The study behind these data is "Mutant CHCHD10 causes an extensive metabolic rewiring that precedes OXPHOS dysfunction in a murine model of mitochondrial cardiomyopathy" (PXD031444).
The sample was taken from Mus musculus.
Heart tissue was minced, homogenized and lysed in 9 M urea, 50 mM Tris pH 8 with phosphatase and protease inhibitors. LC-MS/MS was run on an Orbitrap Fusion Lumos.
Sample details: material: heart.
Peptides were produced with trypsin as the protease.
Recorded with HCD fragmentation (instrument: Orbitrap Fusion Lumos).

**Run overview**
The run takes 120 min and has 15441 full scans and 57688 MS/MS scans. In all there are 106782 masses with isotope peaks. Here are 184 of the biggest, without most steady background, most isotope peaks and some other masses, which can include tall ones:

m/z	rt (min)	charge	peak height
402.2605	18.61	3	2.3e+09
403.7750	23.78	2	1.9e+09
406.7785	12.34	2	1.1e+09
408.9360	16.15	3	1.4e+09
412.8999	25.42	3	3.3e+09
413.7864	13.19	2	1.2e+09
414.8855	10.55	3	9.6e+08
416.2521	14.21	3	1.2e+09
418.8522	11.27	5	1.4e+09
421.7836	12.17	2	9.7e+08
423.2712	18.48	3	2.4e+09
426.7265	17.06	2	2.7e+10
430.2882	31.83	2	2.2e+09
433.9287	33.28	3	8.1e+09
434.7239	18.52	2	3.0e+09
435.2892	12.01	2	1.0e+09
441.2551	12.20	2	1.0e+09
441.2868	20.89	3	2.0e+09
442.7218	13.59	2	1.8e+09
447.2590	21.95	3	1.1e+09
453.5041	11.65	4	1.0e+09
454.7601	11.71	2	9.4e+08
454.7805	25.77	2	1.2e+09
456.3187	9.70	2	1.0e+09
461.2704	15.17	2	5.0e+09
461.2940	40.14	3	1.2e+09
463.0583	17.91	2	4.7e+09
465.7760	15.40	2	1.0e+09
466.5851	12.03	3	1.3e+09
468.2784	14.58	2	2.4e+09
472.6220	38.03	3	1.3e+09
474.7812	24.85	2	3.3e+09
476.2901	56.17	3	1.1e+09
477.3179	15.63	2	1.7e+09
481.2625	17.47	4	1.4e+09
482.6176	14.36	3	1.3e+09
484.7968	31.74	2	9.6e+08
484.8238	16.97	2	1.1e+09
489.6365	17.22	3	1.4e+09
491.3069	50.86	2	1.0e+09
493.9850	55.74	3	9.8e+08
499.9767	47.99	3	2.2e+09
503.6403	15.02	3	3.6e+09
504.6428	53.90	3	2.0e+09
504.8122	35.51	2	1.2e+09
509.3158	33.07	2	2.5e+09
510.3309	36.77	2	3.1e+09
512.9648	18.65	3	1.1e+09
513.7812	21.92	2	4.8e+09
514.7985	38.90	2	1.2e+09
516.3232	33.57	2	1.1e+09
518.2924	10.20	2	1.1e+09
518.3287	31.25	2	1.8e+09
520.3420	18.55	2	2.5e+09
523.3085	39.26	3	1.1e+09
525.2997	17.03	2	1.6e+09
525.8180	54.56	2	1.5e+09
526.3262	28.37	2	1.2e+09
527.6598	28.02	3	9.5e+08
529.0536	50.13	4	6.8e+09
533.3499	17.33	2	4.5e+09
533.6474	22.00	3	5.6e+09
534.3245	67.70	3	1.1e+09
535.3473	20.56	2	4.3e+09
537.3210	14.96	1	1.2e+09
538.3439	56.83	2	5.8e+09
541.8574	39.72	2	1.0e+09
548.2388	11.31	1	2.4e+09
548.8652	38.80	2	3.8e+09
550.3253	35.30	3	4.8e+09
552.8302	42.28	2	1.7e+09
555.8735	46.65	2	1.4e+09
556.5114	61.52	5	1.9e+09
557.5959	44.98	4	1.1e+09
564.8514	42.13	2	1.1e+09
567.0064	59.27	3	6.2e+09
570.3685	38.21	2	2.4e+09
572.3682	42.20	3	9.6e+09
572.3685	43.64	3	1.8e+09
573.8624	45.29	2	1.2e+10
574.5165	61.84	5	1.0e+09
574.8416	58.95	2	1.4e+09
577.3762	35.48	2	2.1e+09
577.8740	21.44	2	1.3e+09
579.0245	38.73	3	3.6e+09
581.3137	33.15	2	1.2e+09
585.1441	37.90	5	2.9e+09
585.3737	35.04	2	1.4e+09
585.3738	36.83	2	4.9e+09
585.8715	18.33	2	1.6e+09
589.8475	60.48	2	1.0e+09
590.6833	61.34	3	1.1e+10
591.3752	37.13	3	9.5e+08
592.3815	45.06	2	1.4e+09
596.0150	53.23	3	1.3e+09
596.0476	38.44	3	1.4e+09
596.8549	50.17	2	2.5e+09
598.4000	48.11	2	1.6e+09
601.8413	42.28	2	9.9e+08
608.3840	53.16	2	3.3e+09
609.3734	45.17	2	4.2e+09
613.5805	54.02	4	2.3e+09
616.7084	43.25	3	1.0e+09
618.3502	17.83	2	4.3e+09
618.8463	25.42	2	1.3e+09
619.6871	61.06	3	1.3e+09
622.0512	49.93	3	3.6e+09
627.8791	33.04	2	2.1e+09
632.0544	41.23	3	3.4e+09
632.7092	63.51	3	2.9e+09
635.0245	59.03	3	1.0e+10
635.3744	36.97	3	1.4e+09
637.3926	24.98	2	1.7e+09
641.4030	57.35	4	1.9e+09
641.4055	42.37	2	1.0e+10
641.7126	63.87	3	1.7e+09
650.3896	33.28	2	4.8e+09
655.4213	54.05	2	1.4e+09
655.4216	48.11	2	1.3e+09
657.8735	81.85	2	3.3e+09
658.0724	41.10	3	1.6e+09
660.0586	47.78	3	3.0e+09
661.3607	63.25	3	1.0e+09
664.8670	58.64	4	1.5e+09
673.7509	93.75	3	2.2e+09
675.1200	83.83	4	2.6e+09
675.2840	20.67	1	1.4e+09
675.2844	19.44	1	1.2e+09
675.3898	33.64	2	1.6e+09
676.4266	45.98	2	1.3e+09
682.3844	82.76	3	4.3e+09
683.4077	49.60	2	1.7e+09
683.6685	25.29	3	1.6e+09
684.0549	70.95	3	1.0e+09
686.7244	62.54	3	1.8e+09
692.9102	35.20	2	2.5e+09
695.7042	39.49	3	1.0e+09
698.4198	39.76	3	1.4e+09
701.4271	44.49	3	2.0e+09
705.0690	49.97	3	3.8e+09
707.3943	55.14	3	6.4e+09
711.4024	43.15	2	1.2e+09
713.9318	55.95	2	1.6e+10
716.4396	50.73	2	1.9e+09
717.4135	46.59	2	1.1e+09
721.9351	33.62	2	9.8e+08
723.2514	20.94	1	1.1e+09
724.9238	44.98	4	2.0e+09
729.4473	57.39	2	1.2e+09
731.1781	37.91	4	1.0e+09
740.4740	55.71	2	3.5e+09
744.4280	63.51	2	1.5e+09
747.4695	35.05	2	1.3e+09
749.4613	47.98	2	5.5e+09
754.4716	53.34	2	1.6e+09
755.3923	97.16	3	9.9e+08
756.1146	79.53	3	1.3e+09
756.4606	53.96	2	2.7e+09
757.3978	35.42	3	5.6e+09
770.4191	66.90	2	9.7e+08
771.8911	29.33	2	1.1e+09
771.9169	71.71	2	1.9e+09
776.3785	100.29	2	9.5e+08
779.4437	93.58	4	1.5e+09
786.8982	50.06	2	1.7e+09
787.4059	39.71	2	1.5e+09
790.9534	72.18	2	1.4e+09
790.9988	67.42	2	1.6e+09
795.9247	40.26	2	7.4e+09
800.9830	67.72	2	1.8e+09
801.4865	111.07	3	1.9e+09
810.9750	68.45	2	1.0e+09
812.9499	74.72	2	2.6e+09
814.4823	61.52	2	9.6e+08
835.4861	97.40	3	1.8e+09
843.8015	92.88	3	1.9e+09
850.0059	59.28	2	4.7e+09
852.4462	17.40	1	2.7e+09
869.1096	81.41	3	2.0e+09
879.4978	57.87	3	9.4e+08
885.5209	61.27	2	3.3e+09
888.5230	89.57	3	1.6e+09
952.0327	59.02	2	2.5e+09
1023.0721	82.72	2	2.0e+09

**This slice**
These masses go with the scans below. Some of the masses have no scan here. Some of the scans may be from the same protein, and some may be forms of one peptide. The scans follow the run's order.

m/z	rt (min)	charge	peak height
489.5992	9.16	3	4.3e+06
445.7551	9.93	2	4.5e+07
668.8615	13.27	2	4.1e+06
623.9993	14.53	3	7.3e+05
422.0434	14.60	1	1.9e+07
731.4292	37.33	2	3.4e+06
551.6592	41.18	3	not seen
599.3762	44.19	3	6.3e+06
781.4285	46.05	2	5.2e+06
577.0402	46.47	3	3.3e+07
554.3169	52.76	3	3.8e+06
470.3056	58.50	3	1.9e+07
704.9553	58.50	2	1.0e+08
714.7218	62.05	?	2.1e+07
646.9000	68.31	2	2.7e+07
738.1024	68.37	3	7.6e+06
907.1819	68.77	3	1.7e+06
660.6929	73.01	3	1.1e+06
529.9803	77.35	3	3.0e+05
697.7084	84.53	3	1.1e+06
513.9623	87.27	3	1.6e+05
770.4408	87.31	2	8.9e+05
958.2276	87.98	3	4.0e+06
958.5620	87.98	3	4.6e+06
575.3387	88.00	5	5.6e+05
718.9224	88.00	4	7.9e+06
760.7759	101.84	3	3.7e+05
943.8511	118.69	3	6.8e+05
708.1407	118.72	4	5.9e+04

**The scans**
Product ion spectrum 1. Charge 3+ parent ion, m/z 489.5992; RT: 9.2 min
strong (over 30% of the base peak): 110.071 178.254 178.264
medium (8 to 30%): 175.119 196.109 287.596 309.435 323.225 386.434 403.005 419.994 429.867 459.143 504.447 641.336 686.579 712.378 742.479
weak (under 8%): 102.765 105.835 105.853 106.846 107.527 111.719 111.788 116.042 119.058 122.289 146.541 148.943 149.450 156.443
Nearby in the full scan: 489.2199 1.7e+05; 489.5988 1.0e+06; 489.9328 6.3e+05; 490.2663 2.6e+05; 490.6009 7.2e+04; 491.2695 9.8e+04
Fragment annotation: none
Possible identities: no reliable match

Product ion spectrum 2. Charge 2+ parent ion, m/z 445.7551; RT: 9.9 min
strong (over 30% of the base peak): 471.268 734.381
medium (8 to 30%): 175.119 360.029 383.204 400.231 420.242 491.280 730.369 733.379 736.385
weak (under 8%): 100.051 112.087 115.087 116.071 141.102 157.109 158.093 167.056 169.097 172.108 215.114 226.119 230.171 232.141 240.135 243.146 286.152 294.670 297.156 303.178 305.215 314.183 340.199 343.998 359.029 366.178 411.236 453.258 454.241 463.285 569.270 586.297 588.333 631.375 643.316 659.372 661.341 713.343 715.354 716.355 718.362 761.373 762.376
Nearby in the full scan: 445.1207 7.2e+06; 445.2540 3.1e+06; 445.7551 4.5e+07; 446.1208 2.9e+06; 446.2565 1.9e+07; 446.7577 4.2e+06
Fragment annotation: none
Possible identities: unassigned

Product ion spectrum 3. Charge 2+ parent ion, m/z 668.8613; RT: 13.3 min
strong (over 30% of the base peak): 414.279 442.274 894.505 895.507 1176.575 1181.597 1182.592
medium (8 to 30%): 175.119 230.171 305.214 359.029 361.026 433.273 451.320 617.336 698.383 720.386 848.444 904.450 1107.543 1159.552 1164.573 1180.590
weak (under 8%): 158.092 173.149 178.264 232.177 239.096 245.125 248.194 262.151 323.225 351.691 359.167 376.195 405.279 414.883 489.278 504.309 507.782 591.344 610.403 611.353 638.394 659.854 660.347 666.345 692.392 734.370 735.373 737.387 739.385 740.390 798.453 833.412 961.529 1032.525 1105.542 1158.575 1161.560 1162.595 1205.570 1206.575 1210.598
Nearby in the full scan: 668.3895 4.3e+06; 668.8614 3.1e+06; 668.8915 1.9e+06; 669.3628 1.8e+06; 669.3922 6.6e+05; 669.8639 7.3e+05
Fragment annotation: y1 (175.119) | y2 (262.151) | y3 (376.195) | y4 (489.278) | y5 (617.336) | y7 (833.412) | y8 (904.450) | b1 (433.273) | b2 (504.309) | b3 (591.344) | b4 (720.386) | b5 (848.444) | b6 (961.529) | b8 (1162.595) | y1-NH3 (158.092) | y2-NH3 (245.125) | y3-NH3 (359.167) | a1 (405.279) | a4 (692.392) | prec-H2O++ (659.854) | prec-NH3++ (660.347) | cleaved tag (305.214)
Possible identities:
1. [+304.2071]-QASEQLNSR (confidence 0.99)

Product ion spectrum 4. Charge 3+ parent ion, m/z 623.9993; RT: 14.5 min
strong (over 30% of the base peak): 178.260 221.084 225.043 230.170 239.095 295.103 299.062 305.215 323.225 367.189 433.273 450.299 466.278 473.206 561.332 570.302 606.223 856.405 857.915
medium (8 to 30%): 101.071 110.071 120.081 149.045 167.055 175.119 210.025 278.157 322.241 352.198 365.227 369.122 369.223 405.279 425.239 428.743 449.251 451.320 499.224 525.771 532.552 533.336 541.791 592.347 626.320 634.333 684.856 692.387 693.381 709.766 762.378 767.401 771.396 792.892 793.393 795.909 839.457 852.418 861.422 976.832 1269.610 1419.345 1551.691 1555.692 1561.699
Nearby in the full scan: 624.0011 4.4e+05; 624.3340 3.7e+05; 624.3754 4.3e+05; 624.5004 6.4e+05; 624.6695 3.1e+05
Fragment annotation: none
Possible identities: none found

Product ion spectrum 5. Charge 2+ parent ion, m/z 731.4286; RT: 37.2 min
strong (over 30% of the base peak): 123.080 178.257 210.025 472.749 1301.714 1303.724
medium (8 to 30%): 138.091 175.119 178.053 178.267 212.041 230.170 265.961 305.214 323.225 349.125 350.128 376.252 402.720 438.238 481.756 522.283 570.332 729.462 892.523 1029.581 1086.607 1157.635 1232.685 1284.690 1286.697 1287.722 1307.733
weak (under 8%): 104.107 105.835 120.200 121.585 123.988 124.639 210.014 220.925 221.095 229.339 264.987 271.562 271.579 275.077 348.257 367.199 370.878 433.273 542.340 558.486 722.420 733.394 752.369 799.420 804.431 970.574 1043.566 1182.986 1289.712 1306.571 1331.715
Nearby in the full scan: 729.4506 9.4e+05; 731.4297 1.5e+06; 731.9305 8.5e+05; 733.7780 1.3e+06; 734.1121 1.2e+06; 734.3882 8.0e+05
Fragment annotation: y1 (175.119) | y7 (729.462) | y8 (892.523) | y9 (1029.581) | y10 (1086.607) | b1 (376.252) | b2 (433.273) | b3 (570.332) | b4 (733.394) | b5 (804.431) | b5++ (402.720) | b6++ (438.238) | b7++ (481.756) | b7-H2O++ (472.749) | b8-H2O (1043.566) | b8-H2O++ (522.283) | a1 (348.257) | a3 (542.340) | prec-H2O++ (722.420) | cleaved tag (305.214)
Possible identities:
1. [+304.2071]-AGHYAASVIIR (confidence 0.99)

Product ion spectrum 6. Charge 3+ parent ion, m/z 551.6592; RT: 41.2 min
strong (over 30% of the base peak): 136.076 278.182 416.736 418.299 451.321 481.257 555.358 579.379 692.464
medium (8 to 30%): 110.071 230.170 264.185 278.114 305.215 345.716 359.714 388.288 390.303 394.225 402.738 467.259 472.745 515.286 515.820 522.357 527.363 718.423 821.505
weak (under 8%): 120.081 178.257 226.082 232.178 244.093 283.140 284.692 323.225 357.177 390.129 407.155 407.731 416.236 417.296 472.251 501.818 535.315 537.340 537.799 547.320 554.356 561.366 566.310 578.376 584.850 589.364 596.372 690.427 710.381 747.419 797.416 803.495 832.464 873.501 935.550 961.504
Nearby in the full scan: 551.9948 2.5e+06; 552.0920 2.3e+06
Fragment annotation: y1 (451.321) | y2 (522.357) | y3 (579.379) | y4 (692.464) | y5 (821.505) | y6 (935.550) | b1 (418.299) | b2 (555.358) | b2++ (278.182) | b3 (718.423) | b3++ (359.714) | b4 (832.464) | b4++ (416.736) | b5 (961.504) | b5++ (481.257) | b6++ (537.799) | b7++ (566.310) | y3-H2O (561.366) | y5-H2O (803.495) | b4-H2O++ (407.731) | b5-H2O++ (472.251) | b5-NH3++ (472.745) | a1 (390.303) | a2 (527.363) | a3 (690.427) | int(NE-H2O) (226.082) | int(NE) (244.093) | int(YN) (278.114) | int(NEL) (357.177) | int(YNE) (407.155) | imm. H (110.071) | imm. Y (136.076) | cleaved tag (305.215)
Possible identities:
1. [+304.2071]-LHYNELGAK[+304.2071] (confidence 0.99)

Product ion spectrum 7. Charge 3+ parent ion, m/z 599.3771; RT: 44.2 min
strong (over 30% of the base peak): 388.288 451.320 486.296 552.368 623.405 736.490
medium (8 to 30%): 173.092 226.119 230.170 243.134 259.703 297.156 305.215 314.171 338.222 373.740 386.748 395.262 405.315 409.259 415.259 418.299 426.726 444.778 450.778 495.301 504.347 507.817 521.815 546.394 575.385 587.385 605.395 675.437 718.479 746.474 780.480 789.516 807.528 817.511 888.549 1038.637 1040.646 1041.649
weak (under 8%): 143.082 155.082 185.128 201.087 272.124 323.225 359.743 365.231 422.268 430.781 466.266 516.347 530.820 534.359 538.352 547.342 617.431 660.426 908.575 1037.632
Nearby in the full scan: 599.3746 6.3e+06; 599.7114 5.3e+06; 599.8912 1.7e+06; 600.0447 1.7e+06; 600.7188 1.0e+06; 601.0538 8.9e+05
Fragment annotation: y1 (451.320) | y2 (552.368) | y3 (623.405) | y4 (736.490) | y5 (807.528) | y6 (908.575) | b2 (546.394) | b3 (675.437) | b3++ (338.222) | b4 (746.474) | b4++ (373.740) | b5 (817.511) | b5++ (409.259) | b6 (888.549) | b6++ (444.778) | b7++ (495.301) | b8++ (530.820) | y2-H2O (534.359) | y3-H2O (605.395) | y4-H2O (718.479) | y4-H2O++ (359.743) | y5-H2O (789.516) | y5-H2O++ (395.262) | b4-NH3++ (365.231) | b7-H2O++ (486.296) | b8-H2O++ (521.815) | a1 (405.315) | int(AA) (143.082) | int(AT-H2O) (155.082) | int(AT) (173.092) | int(AL) (185.128) | int(EA) (201.087) | int(LE) (243.134) | int(EAA) (272.124) | int(LEA) (314.171) | cleaved tag (305.215)
Possible identities:
1. K[+304.2071]LEAAATALATK[+304.2071] (confidence 0.85)
2. [+304.2071]-KLEAAATALATK[+304.2071] (confidence 0.15)
These differ only in where the modification sits.

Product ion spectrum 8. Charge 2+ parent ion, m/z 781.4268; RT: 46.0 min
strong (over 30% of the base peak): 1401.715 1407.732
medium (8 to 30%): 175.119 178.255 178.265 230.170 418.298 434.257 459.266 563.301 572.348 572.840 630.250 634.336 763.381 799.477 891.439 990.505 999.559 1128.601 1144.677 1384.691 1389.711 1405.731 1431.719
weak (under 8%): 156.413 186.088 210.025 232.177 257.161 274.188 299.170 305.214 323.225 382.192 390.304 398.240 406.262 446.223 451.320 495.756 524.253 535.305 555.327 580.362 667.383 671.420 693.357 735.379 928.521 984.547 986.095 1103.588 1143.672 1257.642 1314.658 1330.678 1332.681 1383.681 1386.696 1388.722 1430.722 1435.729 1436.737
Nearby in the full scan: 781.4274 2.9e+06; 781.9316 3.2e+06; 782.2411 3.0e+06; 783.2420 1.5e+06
Fragment annotation: y1 (175.119) | y2 (274.188) | y4 (459.266) | y5 (572.348) | y6 (671.420) | y7 (799.477) | y8 (928.521) | y9 (999.559) | y10 (1128.601) | b1 (434.257) | b2 (563.301) | b3 (634.336) | b4 (763.381) | b5 (891.439) | b6 (990.505) | b7 (1103.588) | y2-NH3 (257.161) | y5-NH3 (555.327) | a1 (406.262) | a2 (535.305) | int(IGQ) (299.170) | int(QVIG) (398.240) | cleaved tag (305.214)
Possible identities:
1. [+304.2071]-EEAEQVIGQVR (confidence 0.99)

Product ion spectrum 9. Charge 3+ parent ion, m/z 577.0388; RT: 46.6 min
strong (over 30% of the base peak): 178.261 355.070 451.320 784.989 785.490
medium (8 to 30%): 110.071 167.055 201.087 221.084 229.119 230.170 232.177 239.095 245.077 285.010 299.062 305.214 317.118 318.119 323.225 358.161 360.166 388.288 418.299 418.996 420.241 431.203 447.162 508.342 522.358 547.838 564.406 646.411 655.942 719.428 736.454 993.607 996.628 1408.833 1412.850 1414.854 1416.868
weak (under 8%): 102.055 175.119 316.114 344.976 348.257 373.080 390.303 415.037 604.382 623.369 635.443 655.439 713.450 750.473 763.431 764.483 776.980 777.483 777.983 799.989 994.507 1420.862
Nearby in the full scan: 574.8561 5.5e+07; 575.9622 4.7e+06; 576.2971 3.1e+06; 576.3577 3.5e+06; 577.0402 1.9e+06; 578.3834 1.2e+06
Fragment annotation: y1 (451.320) | y2 (522.358) | y3 (635.443) | y4 (764.483) | y6++ (655.439) | b1 (420.241) | b4++ (547.838) | b5++ (604.382) | imm. E (102.055) | cleaved tag (305.214) | y6++ M+1 (655.942)
Possible identities:
1. [+304.2071]-DIK[+304.2071]EIAK[+304.2071] (confidence 0.90)

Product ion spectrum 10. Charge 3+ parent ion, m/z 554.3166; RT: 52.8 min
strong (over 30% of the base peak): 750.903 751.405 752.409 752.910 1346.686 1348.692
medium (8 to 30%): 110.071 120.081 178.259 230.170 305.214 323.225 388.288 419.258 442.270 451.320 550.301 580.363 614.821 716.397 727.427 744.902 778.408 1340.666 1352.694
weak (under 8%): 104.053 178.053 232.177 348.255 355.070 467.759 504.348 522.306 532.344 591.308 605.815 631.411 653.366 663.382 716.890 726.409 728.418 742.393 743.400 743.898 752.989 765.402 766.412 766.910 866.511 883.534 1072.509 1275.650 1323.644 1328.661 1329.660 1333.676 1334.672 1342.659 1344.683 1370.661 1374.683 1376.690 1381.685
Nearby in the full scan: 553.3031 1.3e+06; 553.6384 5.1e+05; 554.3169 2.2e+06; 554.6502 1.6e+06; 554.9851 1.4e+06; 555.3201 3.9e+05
Fragment annotation: y1 (451.320) | y2 (580.363) | y3 (727.427) | y4 (883.534) | y4++ (442.270) | b1 (419.258) | b2 (550.301) | b3 (663.382) | b4 (778.408) | b5++ (467.759) | b7++ (605.815) | y4-NH3 (866.511) | a2 (522.306) | imm. M (104.053) | imm. F (120.081) | cleaved tag (305.214)
Possible identities:
1. [+304.2071]-NMLDRFEK[+304.2071] (confidence 0.99)

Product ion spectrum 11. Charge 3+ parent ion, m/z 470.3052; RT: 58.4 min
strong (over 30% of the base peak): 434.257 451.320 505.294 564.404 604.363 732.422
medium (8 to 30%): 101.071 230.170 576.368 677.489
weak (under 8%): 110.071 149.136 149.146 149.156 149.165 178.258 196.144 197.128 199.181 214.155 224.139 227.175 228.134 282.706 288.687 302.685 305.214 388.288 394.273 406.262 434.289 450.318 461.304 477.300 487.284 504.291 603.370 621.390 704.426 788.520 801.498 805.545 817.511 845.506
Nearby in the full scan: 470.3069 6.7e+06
Fragment annotation: y1 (451.320) | y2 (564.404) | y2++ (282.706) | y3 (677.489) | y4 (805.545) | b1 (434.257) | b2 (505.294) | b3 (604.363) | b4 (732.422) | b5 (845.506) | y1-NH3 (434.289) | y4-NH3 (788.520) | b2-H2O (487.284) | a1 (406.262) | a2 (477.300) | a3 (576.368) | a4 (704.426) | a5 (817.511) | int(LL-CO) (199.181) | int(LL) (227.175) | int(VQ) (228.134) | imm. Q (101.071) | cleaved tag (305.214)
Possible identities:
1. [+304.2071]-EAVQLLK[+304.2071] (confidence 0.99)

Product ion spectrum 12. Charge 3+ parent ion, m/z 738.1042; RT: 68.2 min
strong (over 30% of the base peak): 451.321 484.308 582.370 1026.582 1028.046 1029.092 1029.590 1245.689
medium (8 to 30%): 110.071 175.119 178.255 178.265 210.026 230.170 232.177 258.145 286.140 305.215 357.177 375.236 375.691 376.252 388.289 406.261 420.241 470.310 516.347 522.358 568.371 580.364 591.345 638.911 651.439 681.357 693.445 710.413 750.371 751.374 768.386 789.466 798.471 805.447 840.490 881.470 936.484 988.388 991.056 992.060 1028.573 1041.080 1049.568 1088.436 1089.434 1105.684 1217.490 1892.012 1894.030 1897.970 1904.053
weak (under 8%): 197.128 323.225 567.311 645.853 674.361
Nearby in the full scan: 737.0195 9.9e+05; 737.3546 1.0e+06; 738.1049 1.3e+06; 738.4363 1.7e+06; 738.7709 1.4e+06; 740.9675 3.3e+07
Fragment annotation: y1 (175.119) | y3 (375.236) | y7 (805.447) | y8 (936.484) | y9 (1049.568) | y11 (1245.689) | b1 (406.261) | b3++ (484.308) | b5++ (582.370) | b6++ (638.911) | b9++ (798.471) | b9-H2O++ (789.466) | cleaved tag (305.215)
Possible identities:
1. [+304.2071]-TK[+304.2071]EPVIMSTLETVR (confidence 0.99)

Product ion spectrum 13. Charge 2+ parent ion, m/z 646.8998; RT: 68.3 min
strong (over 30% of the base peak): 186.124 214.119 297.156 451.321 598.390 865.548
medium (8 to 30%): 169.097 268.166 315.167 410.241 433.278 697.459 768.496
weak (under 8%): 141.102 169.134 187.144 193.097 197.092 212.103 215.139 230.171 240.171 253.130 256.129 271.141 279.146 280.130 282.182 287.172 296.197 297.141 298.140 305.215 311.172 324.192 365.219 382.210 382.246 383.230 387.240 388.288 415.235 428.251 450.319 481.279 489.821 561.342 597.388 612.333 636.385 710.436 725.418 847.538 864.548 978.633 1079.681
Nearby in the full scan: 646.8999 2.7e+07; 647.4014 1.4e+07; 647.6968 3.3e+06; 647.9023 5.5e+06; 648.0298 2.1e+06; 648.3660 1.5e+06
Fragment annotation: y1 (451.321) | y2 (598.390) | y3 (697.459) | y4 (768.496) | y5 (865.548) | y5++ (433.278) | y6 (978.633) | y6++ (489.821) | y7 (1079.681) | b2 (214.119) | b3 (315.167) | b4 (428.251) | b2-NH3 (197.092) | b3-H2O (297.156) | b3-NH3 (298.140) | b4-H2O (410.241) | a2 (186.124) | a3 (287.172) | int(PA-CO) (141.102) | int(PA) (169.097) | int(TL-CO) (187.144) | int(TL) (215.139) | int(PAV) (268.166) | int(LPA) (282.182) | int(TLPA) (383.230) | int(PAVF) (415.235) | cleaved tag (305.215)
Possible identities:
1. NVTLPAVFK[+304.2071] (confidence 0.99)

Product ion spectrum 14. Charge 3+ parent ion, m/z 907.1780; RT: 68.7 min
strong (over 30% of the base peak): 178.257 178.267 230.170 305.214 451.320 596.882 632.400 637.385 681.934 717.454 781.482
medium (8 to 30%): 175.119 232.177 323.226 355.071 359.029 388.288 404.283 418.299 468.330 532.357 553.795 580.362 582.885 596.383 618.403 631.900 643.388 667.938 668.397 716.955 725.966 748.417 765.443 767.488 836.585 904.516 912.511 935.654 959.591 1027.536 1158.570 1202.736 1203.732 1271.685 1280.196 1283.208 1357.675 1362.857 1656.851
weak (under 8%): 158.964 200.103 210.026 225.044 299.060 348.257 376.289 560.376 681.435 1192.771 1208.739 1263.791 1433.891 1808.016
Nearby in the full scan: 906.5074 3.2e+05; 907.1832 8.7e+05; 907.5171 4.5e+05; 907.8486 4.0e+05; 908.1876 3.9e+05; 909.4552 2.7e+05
Fragment annotation: y1 (451.320) | y2 (580.362) | y3 (637.385) | y4 (765.443) | y5 (912.511) | y6 (1027.536) | y7 (1158.570) | y9 (1357.675) | b1 (404.283) | b2 (836.585) | b3 (935.654) | b3++ (468.330) | b4++ (532.357) | b5++ (596.882) | b6 (1263.791) | b6++ (632.400) | b7 (1362.857) | b7++ (681.934) | b8 (1433.891) | b8++ (717.454) | b9++ (781.482) | b11 (1808.016) | b11++ (904.516) | y4-NH3 (748.417) | a1 (376.289) | int(AQ) (200.103) | cleaved tag (305.214)
Possible identities:
1. [+304.2071]-VK[+304.2071]VQEAVAQMDFQGEK[+304.2071] (confidence 0.99)

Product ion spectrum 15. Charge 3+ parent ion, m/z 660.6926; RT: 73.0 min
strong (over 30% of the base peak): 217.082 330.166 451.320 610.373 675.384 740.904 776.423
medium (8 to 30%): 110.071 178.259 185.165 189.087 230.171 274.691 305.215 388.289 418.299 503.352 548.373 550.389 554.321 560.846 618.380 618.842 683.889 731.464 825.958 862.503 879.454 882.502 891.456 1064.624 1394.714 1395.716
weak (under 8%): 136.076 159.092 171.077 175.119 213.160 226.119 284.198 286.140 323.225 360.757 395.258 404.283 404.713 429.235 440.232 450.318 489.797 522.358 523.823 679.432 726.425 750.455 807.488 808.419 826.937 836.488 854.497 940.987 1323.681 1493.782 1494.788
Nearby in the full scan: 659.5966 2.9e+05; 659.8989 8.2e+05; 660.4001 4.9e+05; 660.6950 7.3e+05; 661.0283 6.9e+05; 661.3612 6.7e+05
Fragment annotation: y1 (451.320) | y3++ (360.757) | y5++ (489.797) | y6++ (554.321) | y7++ (618.842) | y8++ (675.384) | y9++ (740.904) | y10++ (776.423) | y11++ (825.958) | y12++ (882.502) | b2 (217.082) | b3 (330.166) | b4 (429.235) | a2 (189.087) | int(LV-CO) (185.165) | int(LV) (213.160) | int(LVA) (284.198) | cleaved tag (305.215)
Possible identities:
1. SELVAMLEEEELRK[+304.2071] (confidence 0.99)

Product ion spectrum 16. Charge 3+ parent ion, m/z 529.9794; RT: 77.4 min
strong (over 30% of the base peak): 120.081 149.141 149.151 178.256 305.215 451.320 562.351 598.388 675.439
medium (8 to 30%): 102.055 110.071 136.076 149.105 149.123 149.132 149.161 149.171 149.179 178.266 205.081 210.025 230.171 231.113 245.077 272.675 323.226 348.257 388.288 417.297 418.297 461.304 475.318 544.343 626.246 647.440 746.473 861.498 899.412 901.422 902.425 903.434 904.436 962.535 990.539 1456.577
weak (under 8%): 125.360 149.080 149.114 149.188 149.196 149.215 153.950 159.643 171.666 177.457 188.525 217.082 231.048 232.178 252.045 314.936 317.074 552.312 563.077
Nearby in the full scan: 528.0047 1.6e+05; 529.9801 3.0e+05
Fragment annotation: y1 (451.320) | y2 (598.388) | b1 (418.297) | b2 (475.318) | b3 (562.351) | b4 (675.439) | b5 (746.473) | b6 (861.498) | b7 (990.539) | b3-H2O (544.343) | a4 (647.440) | imm. E (102.055) | imm. F (120.081) | cleaved tag (305.215)
Possible identities:
1. [+304.2071]-LGSLADEFK[+304.2071] (confidence 0.99)

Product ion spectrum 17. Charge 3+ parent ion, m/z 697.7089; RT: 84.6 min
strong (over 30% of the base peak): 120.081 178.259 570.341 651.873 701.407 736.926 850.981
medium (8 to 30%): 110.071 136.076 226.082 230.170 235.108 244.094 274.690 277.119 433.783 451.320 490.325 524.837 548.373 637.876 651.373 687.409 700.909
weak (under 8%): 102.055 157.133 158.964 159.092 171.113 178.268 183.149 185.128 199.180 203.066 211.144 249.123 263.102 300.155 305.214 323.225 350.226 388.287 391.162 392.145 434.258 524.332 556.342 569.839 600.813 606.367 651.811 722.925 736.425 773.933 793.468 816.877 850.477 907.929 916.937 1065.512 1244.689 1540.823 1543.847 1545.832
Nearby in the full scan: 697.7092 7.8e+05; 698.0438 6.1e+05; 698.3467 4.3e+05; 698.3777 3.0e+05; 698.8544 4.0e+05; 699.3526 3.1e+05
Fragment annotation: none
Possible identities: none found

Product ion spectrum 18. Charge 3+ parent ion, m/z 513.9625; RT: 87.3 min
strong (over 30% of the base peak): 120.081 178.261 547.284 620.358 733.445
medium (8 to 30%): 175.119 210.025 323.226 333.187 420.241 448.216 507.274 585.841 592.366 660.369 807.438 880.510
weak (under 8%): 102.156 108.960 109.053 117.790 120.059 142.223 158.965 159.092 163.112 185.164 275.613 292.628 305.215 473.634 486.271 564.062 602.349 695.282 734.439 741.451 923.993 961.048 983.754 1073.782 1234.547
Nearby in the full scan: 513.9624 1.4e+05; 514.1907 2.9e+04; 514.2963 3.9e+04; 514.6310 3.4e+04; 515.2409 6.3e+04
Fragment annotation: y1 (175.119) | y3 (333.187) | y4 (448.216) | y5 (547.284) | y6 (660.369) | y7 (807.438) | b1 (420.241) | b2 (507.274) | b3 (620.358) | b4 (733.445) | b5 (880.510) | b3-H2O (602.349) | a3 (592.366) | imm. F (120.081) | cleaved tag (305.215)
Possible identities:
1. [+304.2071]-DSLIFLVDASR (confidence 0.99)

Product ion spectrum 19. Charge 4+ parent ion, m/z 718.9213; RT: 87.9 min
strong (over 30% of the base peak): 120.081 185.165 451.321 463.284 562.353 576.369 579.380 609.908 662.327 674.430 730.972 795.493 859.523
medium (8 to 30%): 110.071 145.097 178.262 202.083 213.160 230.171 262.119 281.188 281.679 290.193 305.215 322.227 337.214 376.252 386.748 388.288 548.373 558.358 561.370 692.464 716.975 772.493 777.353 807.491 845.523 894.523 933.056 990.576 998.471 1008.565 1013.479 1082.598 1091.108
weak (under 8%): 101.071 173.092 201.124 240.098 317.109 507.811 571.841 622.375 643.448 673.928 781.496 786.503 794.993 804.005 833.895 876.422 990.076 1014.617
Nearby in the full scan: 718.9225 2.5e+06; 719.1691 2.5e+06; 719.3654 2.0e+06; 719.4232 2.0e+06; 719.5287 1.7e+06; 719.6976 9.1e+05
Fragment annotation: y1 (451.321) | y2 (579.380) | y2++ (290.193) | y3 (692.464) | y4 (807.491) | y5 (894.523) | y6 (1008.565) | b1 (376.252) | b2 (463.284) | b3 (576.369) | b5 (786.503) | b6++ (609.908) | b7++ (674.430) | b8++ (730.972) | b9++ (795.493) | b10++ (859.523) | b11++ (933.056) | b12++ (990.076) | b14++ (1091.108) | y2-H2O (561.370) | y2-NH3 (562.353) | y2-NH3++ (281.679) | b3-H2O (558.358) | b14-NH3++ (1082.598) | a3 (548.373) | int(SI) (201.124) | int(NS) (202.083) | int(FN) (262.119) | int(NSD) (317.109) | int(PLK[+304.2071]) (643.448) | int(PLK[+304.2071]E) (772.493) | int(PLK[+304.2071]ELE) (1014.617) | imm. Q (101.071) | imm. F (120.081) | cleaved tag (305.215) | b12++ M+1 (990.576)
Possible identities:
1. [+304.2071]-ASIPLK[+304.2071]ELEQFNSDIQK[+304.2071] (confidence 0.99)

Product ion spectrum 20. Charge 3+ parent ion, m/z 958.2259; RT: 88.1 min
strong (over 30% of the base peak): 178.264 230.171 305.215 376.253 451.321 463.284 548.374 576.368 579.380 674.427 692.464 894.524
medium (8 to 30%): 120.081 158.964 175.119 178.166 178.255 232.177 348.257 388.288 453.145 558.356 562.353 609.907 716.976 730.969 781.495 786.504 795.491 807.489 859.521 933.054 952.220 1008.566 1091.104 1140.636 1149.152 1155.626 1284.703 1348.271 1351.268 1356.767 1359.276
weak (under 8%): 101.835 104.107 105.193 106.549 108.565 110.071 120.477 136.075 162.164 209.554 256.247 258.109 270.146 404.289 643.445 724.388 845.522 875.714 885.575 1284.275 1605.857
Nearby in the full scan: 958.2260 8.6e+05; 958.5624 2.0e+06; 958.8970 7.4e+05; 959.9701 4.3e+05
Same neutral mass as scan 19, in a different charge state and at about the same time. The peaks in common include scan 19's b11++, b14++, y1, y2, y3, y4, y5 and y6.
Fragment annotation: y1 (451.321) | y2 (579.380) | y3 (692.464) | y4 (807.489) | y5 (894.524) | y6 (1008.566) | y7 (1155.626) | y14++ (1149.152) | b1 (376.253) | b2 (463.284) | b3 (576.368) | b5 (786.504) | b6++ (609.907) | b7++ (674.427) | b8++ (730.969) | b9++ (795.491) | b10++ (859.521) | b11++ (933.054) | b14++ (1091.104) | y2-NH3 (562.353) | y14-NH3++ (1140.636) | b3-H2O (558.356) | a1 (348.257) | a3 (548.374) | prec-H2O+++ (952.220) | int(EQ) (258.109) | int(PLK[+304.2071]) (643.445) | int(PLK[+304.2071]EL) (885.575) | imm. F (120.081) | cleaved tag (305.215)
Possible identities:
1. [+304.2071]-ASIPLK[+304.2071]ELEQFNSDIQK[+304.2071] (confidence 0.99)

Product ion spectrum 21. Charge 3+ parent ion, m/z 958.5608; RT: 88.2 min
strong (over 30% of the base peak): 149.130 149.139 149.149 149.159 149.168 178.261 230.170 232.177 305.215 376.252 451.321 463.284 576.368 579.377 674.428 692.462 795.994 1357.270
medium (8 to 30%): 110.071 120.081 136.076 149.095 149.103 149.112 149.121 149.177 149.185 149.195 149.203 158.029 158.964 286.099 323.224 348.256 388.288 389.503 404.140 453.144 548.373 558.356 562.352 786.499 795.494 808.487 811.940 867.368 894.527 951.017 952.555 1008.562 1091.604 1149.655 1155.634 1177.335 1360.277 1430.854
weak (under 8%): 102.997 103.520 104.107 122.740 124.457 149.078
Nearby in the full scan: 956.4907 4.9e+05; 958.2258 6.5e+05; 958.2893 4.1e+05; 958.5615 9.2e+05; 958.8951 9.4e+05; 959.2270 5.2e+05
Fragment annotation: y1 (451.321) | y2 (579.377) | y3 (692.462) | y5 (894.527) | y6 (1008.562) | y7 (1155.634) | b1 (376.252) | b2 (463.284) | b3 (576.368) | b5 (786.499) | b7++ (674.428) | b9++ (795.494) | y2-NH3 (562.352) | b3-H2O (558.356) | a1 (348.256) | a3 (548.373) | prec-NH3+++ (952.555) | imm. F (120.081) | cleaved tag (305.215) | b9++ M+1 (795.994)
Possible identities:
1. [+304.2071]-ASIPLK[+304.2071]ELEQFNSDIQK[+304.2071] picked at isotope +1 (confidence 0.95)

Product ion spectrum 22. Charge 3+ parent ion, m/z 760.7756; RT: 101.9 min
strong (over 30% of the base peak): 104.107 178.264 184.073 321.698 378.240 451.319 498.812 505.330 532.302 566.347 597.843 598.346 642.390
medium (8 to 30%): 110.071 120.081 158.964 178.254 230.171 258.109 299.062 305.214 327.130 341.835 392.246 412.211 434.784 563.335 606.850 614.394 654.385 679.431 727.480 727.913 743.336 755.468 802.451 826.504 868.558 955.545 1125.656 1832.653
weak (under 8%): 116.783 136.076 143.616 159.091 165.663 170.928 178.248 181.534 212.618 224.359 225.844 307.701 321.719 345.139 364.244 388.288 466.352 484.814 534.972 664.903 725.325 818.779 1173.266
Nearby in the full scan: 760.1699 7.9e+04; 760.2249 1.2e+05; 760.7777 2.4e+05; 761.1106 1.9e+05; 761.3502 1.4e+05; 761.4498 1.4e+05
Fragment annotation: y1 (451.319) | y2 (566.347) | y3 (679.431) | y4 (826.504) | y5 (955.545) | b1 (392.246) | b2 (505.330) | b3 (642.390) | b3++ (321.698) | b4 (755.468) | b4++ (378.240) | b5 (868.558) | b5++ (434.784) | b6++ (498.812) | b7 (1125.656) | b7++ (563.335) | b8++ (606.850) | b10++ (727.913) | b8-H2O++ (597.843) | b9-H2O++ (654.385) | a3 (614.394) | a4 (727.480) | int(QE) (258.109) | int(QES-H2O) (327.130) | int(QES) (345.139) | imm. H (110.071) | imm. F (120.081) | cleaved tag (305.214) | b8-H2O++ M+1 (598.346)
Possible identities:
1. [+304.2071]-SLHLIQESLEFIDK[+304.2071] (confidence 0.99)

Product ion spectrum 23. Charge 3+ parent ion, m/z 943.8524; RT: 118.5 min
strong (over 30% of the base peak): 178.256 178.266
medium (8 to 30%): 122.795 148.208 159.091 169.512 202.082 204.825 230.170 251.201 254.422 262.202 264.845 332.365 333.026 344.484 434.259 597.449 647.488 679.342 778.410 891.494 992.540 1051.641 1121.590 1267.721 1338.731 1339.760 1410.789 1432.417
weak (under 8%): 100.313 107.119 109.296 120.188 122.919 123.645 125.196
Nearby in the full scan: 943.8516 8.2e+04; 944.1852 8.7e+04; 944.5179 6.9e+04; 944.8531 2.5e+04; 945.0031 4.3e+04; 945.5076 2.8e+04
Fragment annotation: y6 (1051.641) | y8 (1267.721) | b1 (434.259) | b3 (679.342) | b4 (778.410) | b5 (891.494) | b6 (992.540) | b7 (1121.590) | imm. W (159.091)
Possible identities:
1. [+304.2071]-EMNVLTEWLAATDTELTK[+304.2071]R (confidence 0.99)

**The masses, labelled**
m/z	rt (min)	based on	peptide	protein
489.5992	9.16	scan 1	unlabelled	-
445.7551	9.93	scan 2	unlabelled	-
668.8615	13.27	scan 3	[+304.2071]-QASEQLNSR	Dmd
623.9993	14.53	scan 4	unlabelled	-
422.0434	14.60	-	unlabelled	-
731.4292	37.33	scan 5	[+304.2071]-AGHYAASVIIR	Adk
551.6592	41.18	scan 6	[+304.2071]-LHYNELGAK[+304.2071]	Dmd
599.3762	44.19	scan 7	K[+304.2071]LEAAATALATK[+304.2071] (site uncertain)	Rpl4
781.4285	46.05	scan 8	[+304.2071]-EEAEQVIGQVR	Dmd
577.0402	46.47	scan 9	[+304.2071]-DIK[+304.2071]EIAK[+304.2071]	Adk
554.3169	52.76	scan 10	[+304.2071]-NMLDRFEK[+304.2071]	Kxd1
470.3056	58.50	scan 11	[+304.2071]-EAVQLLK[+304.2071]	Rpl4
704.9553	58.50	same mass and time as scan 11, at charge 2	[+304.2071]-EAVQLLK[+304.2071]	Rpl4
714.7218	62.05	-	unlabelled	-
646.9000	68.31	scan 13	NVTLPAVFK[+304.2071]	Rpl4
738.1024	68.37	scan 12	[+304.2071]-TK[+304.2071]EPVIMSTLETVR	Dmd
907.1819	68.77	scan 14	[+304.2071]-VK[+304.2071]VQEAVAQMDFQGEK[+304.2071]	Dmd
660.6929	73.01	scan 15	SELVAMLEEEELRK[+304.2071]	Arl1
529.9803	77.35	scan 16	[+304.2071]-LGSLADEFK[+304.2071]	Xrcc6
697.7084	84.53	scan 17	unlabelled	-
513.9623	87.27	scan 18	[+304.2071]-DSLIFLVDASR	Xrcc6
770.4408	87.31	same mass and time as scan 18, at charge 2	[+304.2071]-DSLIFLVDASR	Xrcc6
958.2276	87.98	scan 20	[+304.2071]-ASIPLK[+304.2071]ELEQFNSDIQK[+304.2071]	Dmd
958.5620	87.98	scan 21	[+304.2071]-ASIPLK[+304.2071]ELEQFNSDIQK[+304.2071] picked at isotope +1	Dmd
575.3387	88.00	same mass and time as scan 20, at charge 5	[+304.2071]-ASIPLK[+304.2071]ELEQFNSDIQK[+304.2071]	Dmd
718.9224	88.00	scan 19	[+304.2071]-ASIPLK[+304.2071]ELEQFNSDIQK[+304.2071]	Dmd
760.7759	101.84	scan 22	[+304.2071]-SLHLIQESLEFIDK[+304.2071]	Dmd
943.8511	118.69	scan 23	[+304.2071]-EMNVLTEWLAATDTELTK[+304.2071]R	Dmd
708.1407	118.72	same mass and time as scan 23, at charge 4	[+304.2071]-EMNVLTEWLAATDTELTK[+304.2071]R	Dmd

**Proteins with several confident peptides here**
- Scans 3, 6, 8, 12, 14, 19, 20, 21, 22 and 23: 8 peptides of Dystrophin (Dmd, P11531). These scans cover residues 805-813, 1380-1393, 1552-1560, 1581-1599, 1778-1794, 2074-2089, 2583-2593 and 2850-2863 of its 3678 residues.
- Scans 5 and 9: 2 peptides of Adenosine kinase (Adk, P55264). These scans cover residues 256-262 and 338-348 of its 361 residues.
- Scans 7, 11 and 13: 3 peptides of Large ribosomal subunit protein uL4 (Rpl4, Q9D8E6). These scans cover residues 21-29, 166-172 and 353-364 of its 419 residues.
- Scans 16 and 18: 2 peptides of X-ray repair cross-complementing protein 6 (Xrcc6, P23475). These scans cover residues 34-44 and 516-524 of its 608 residues.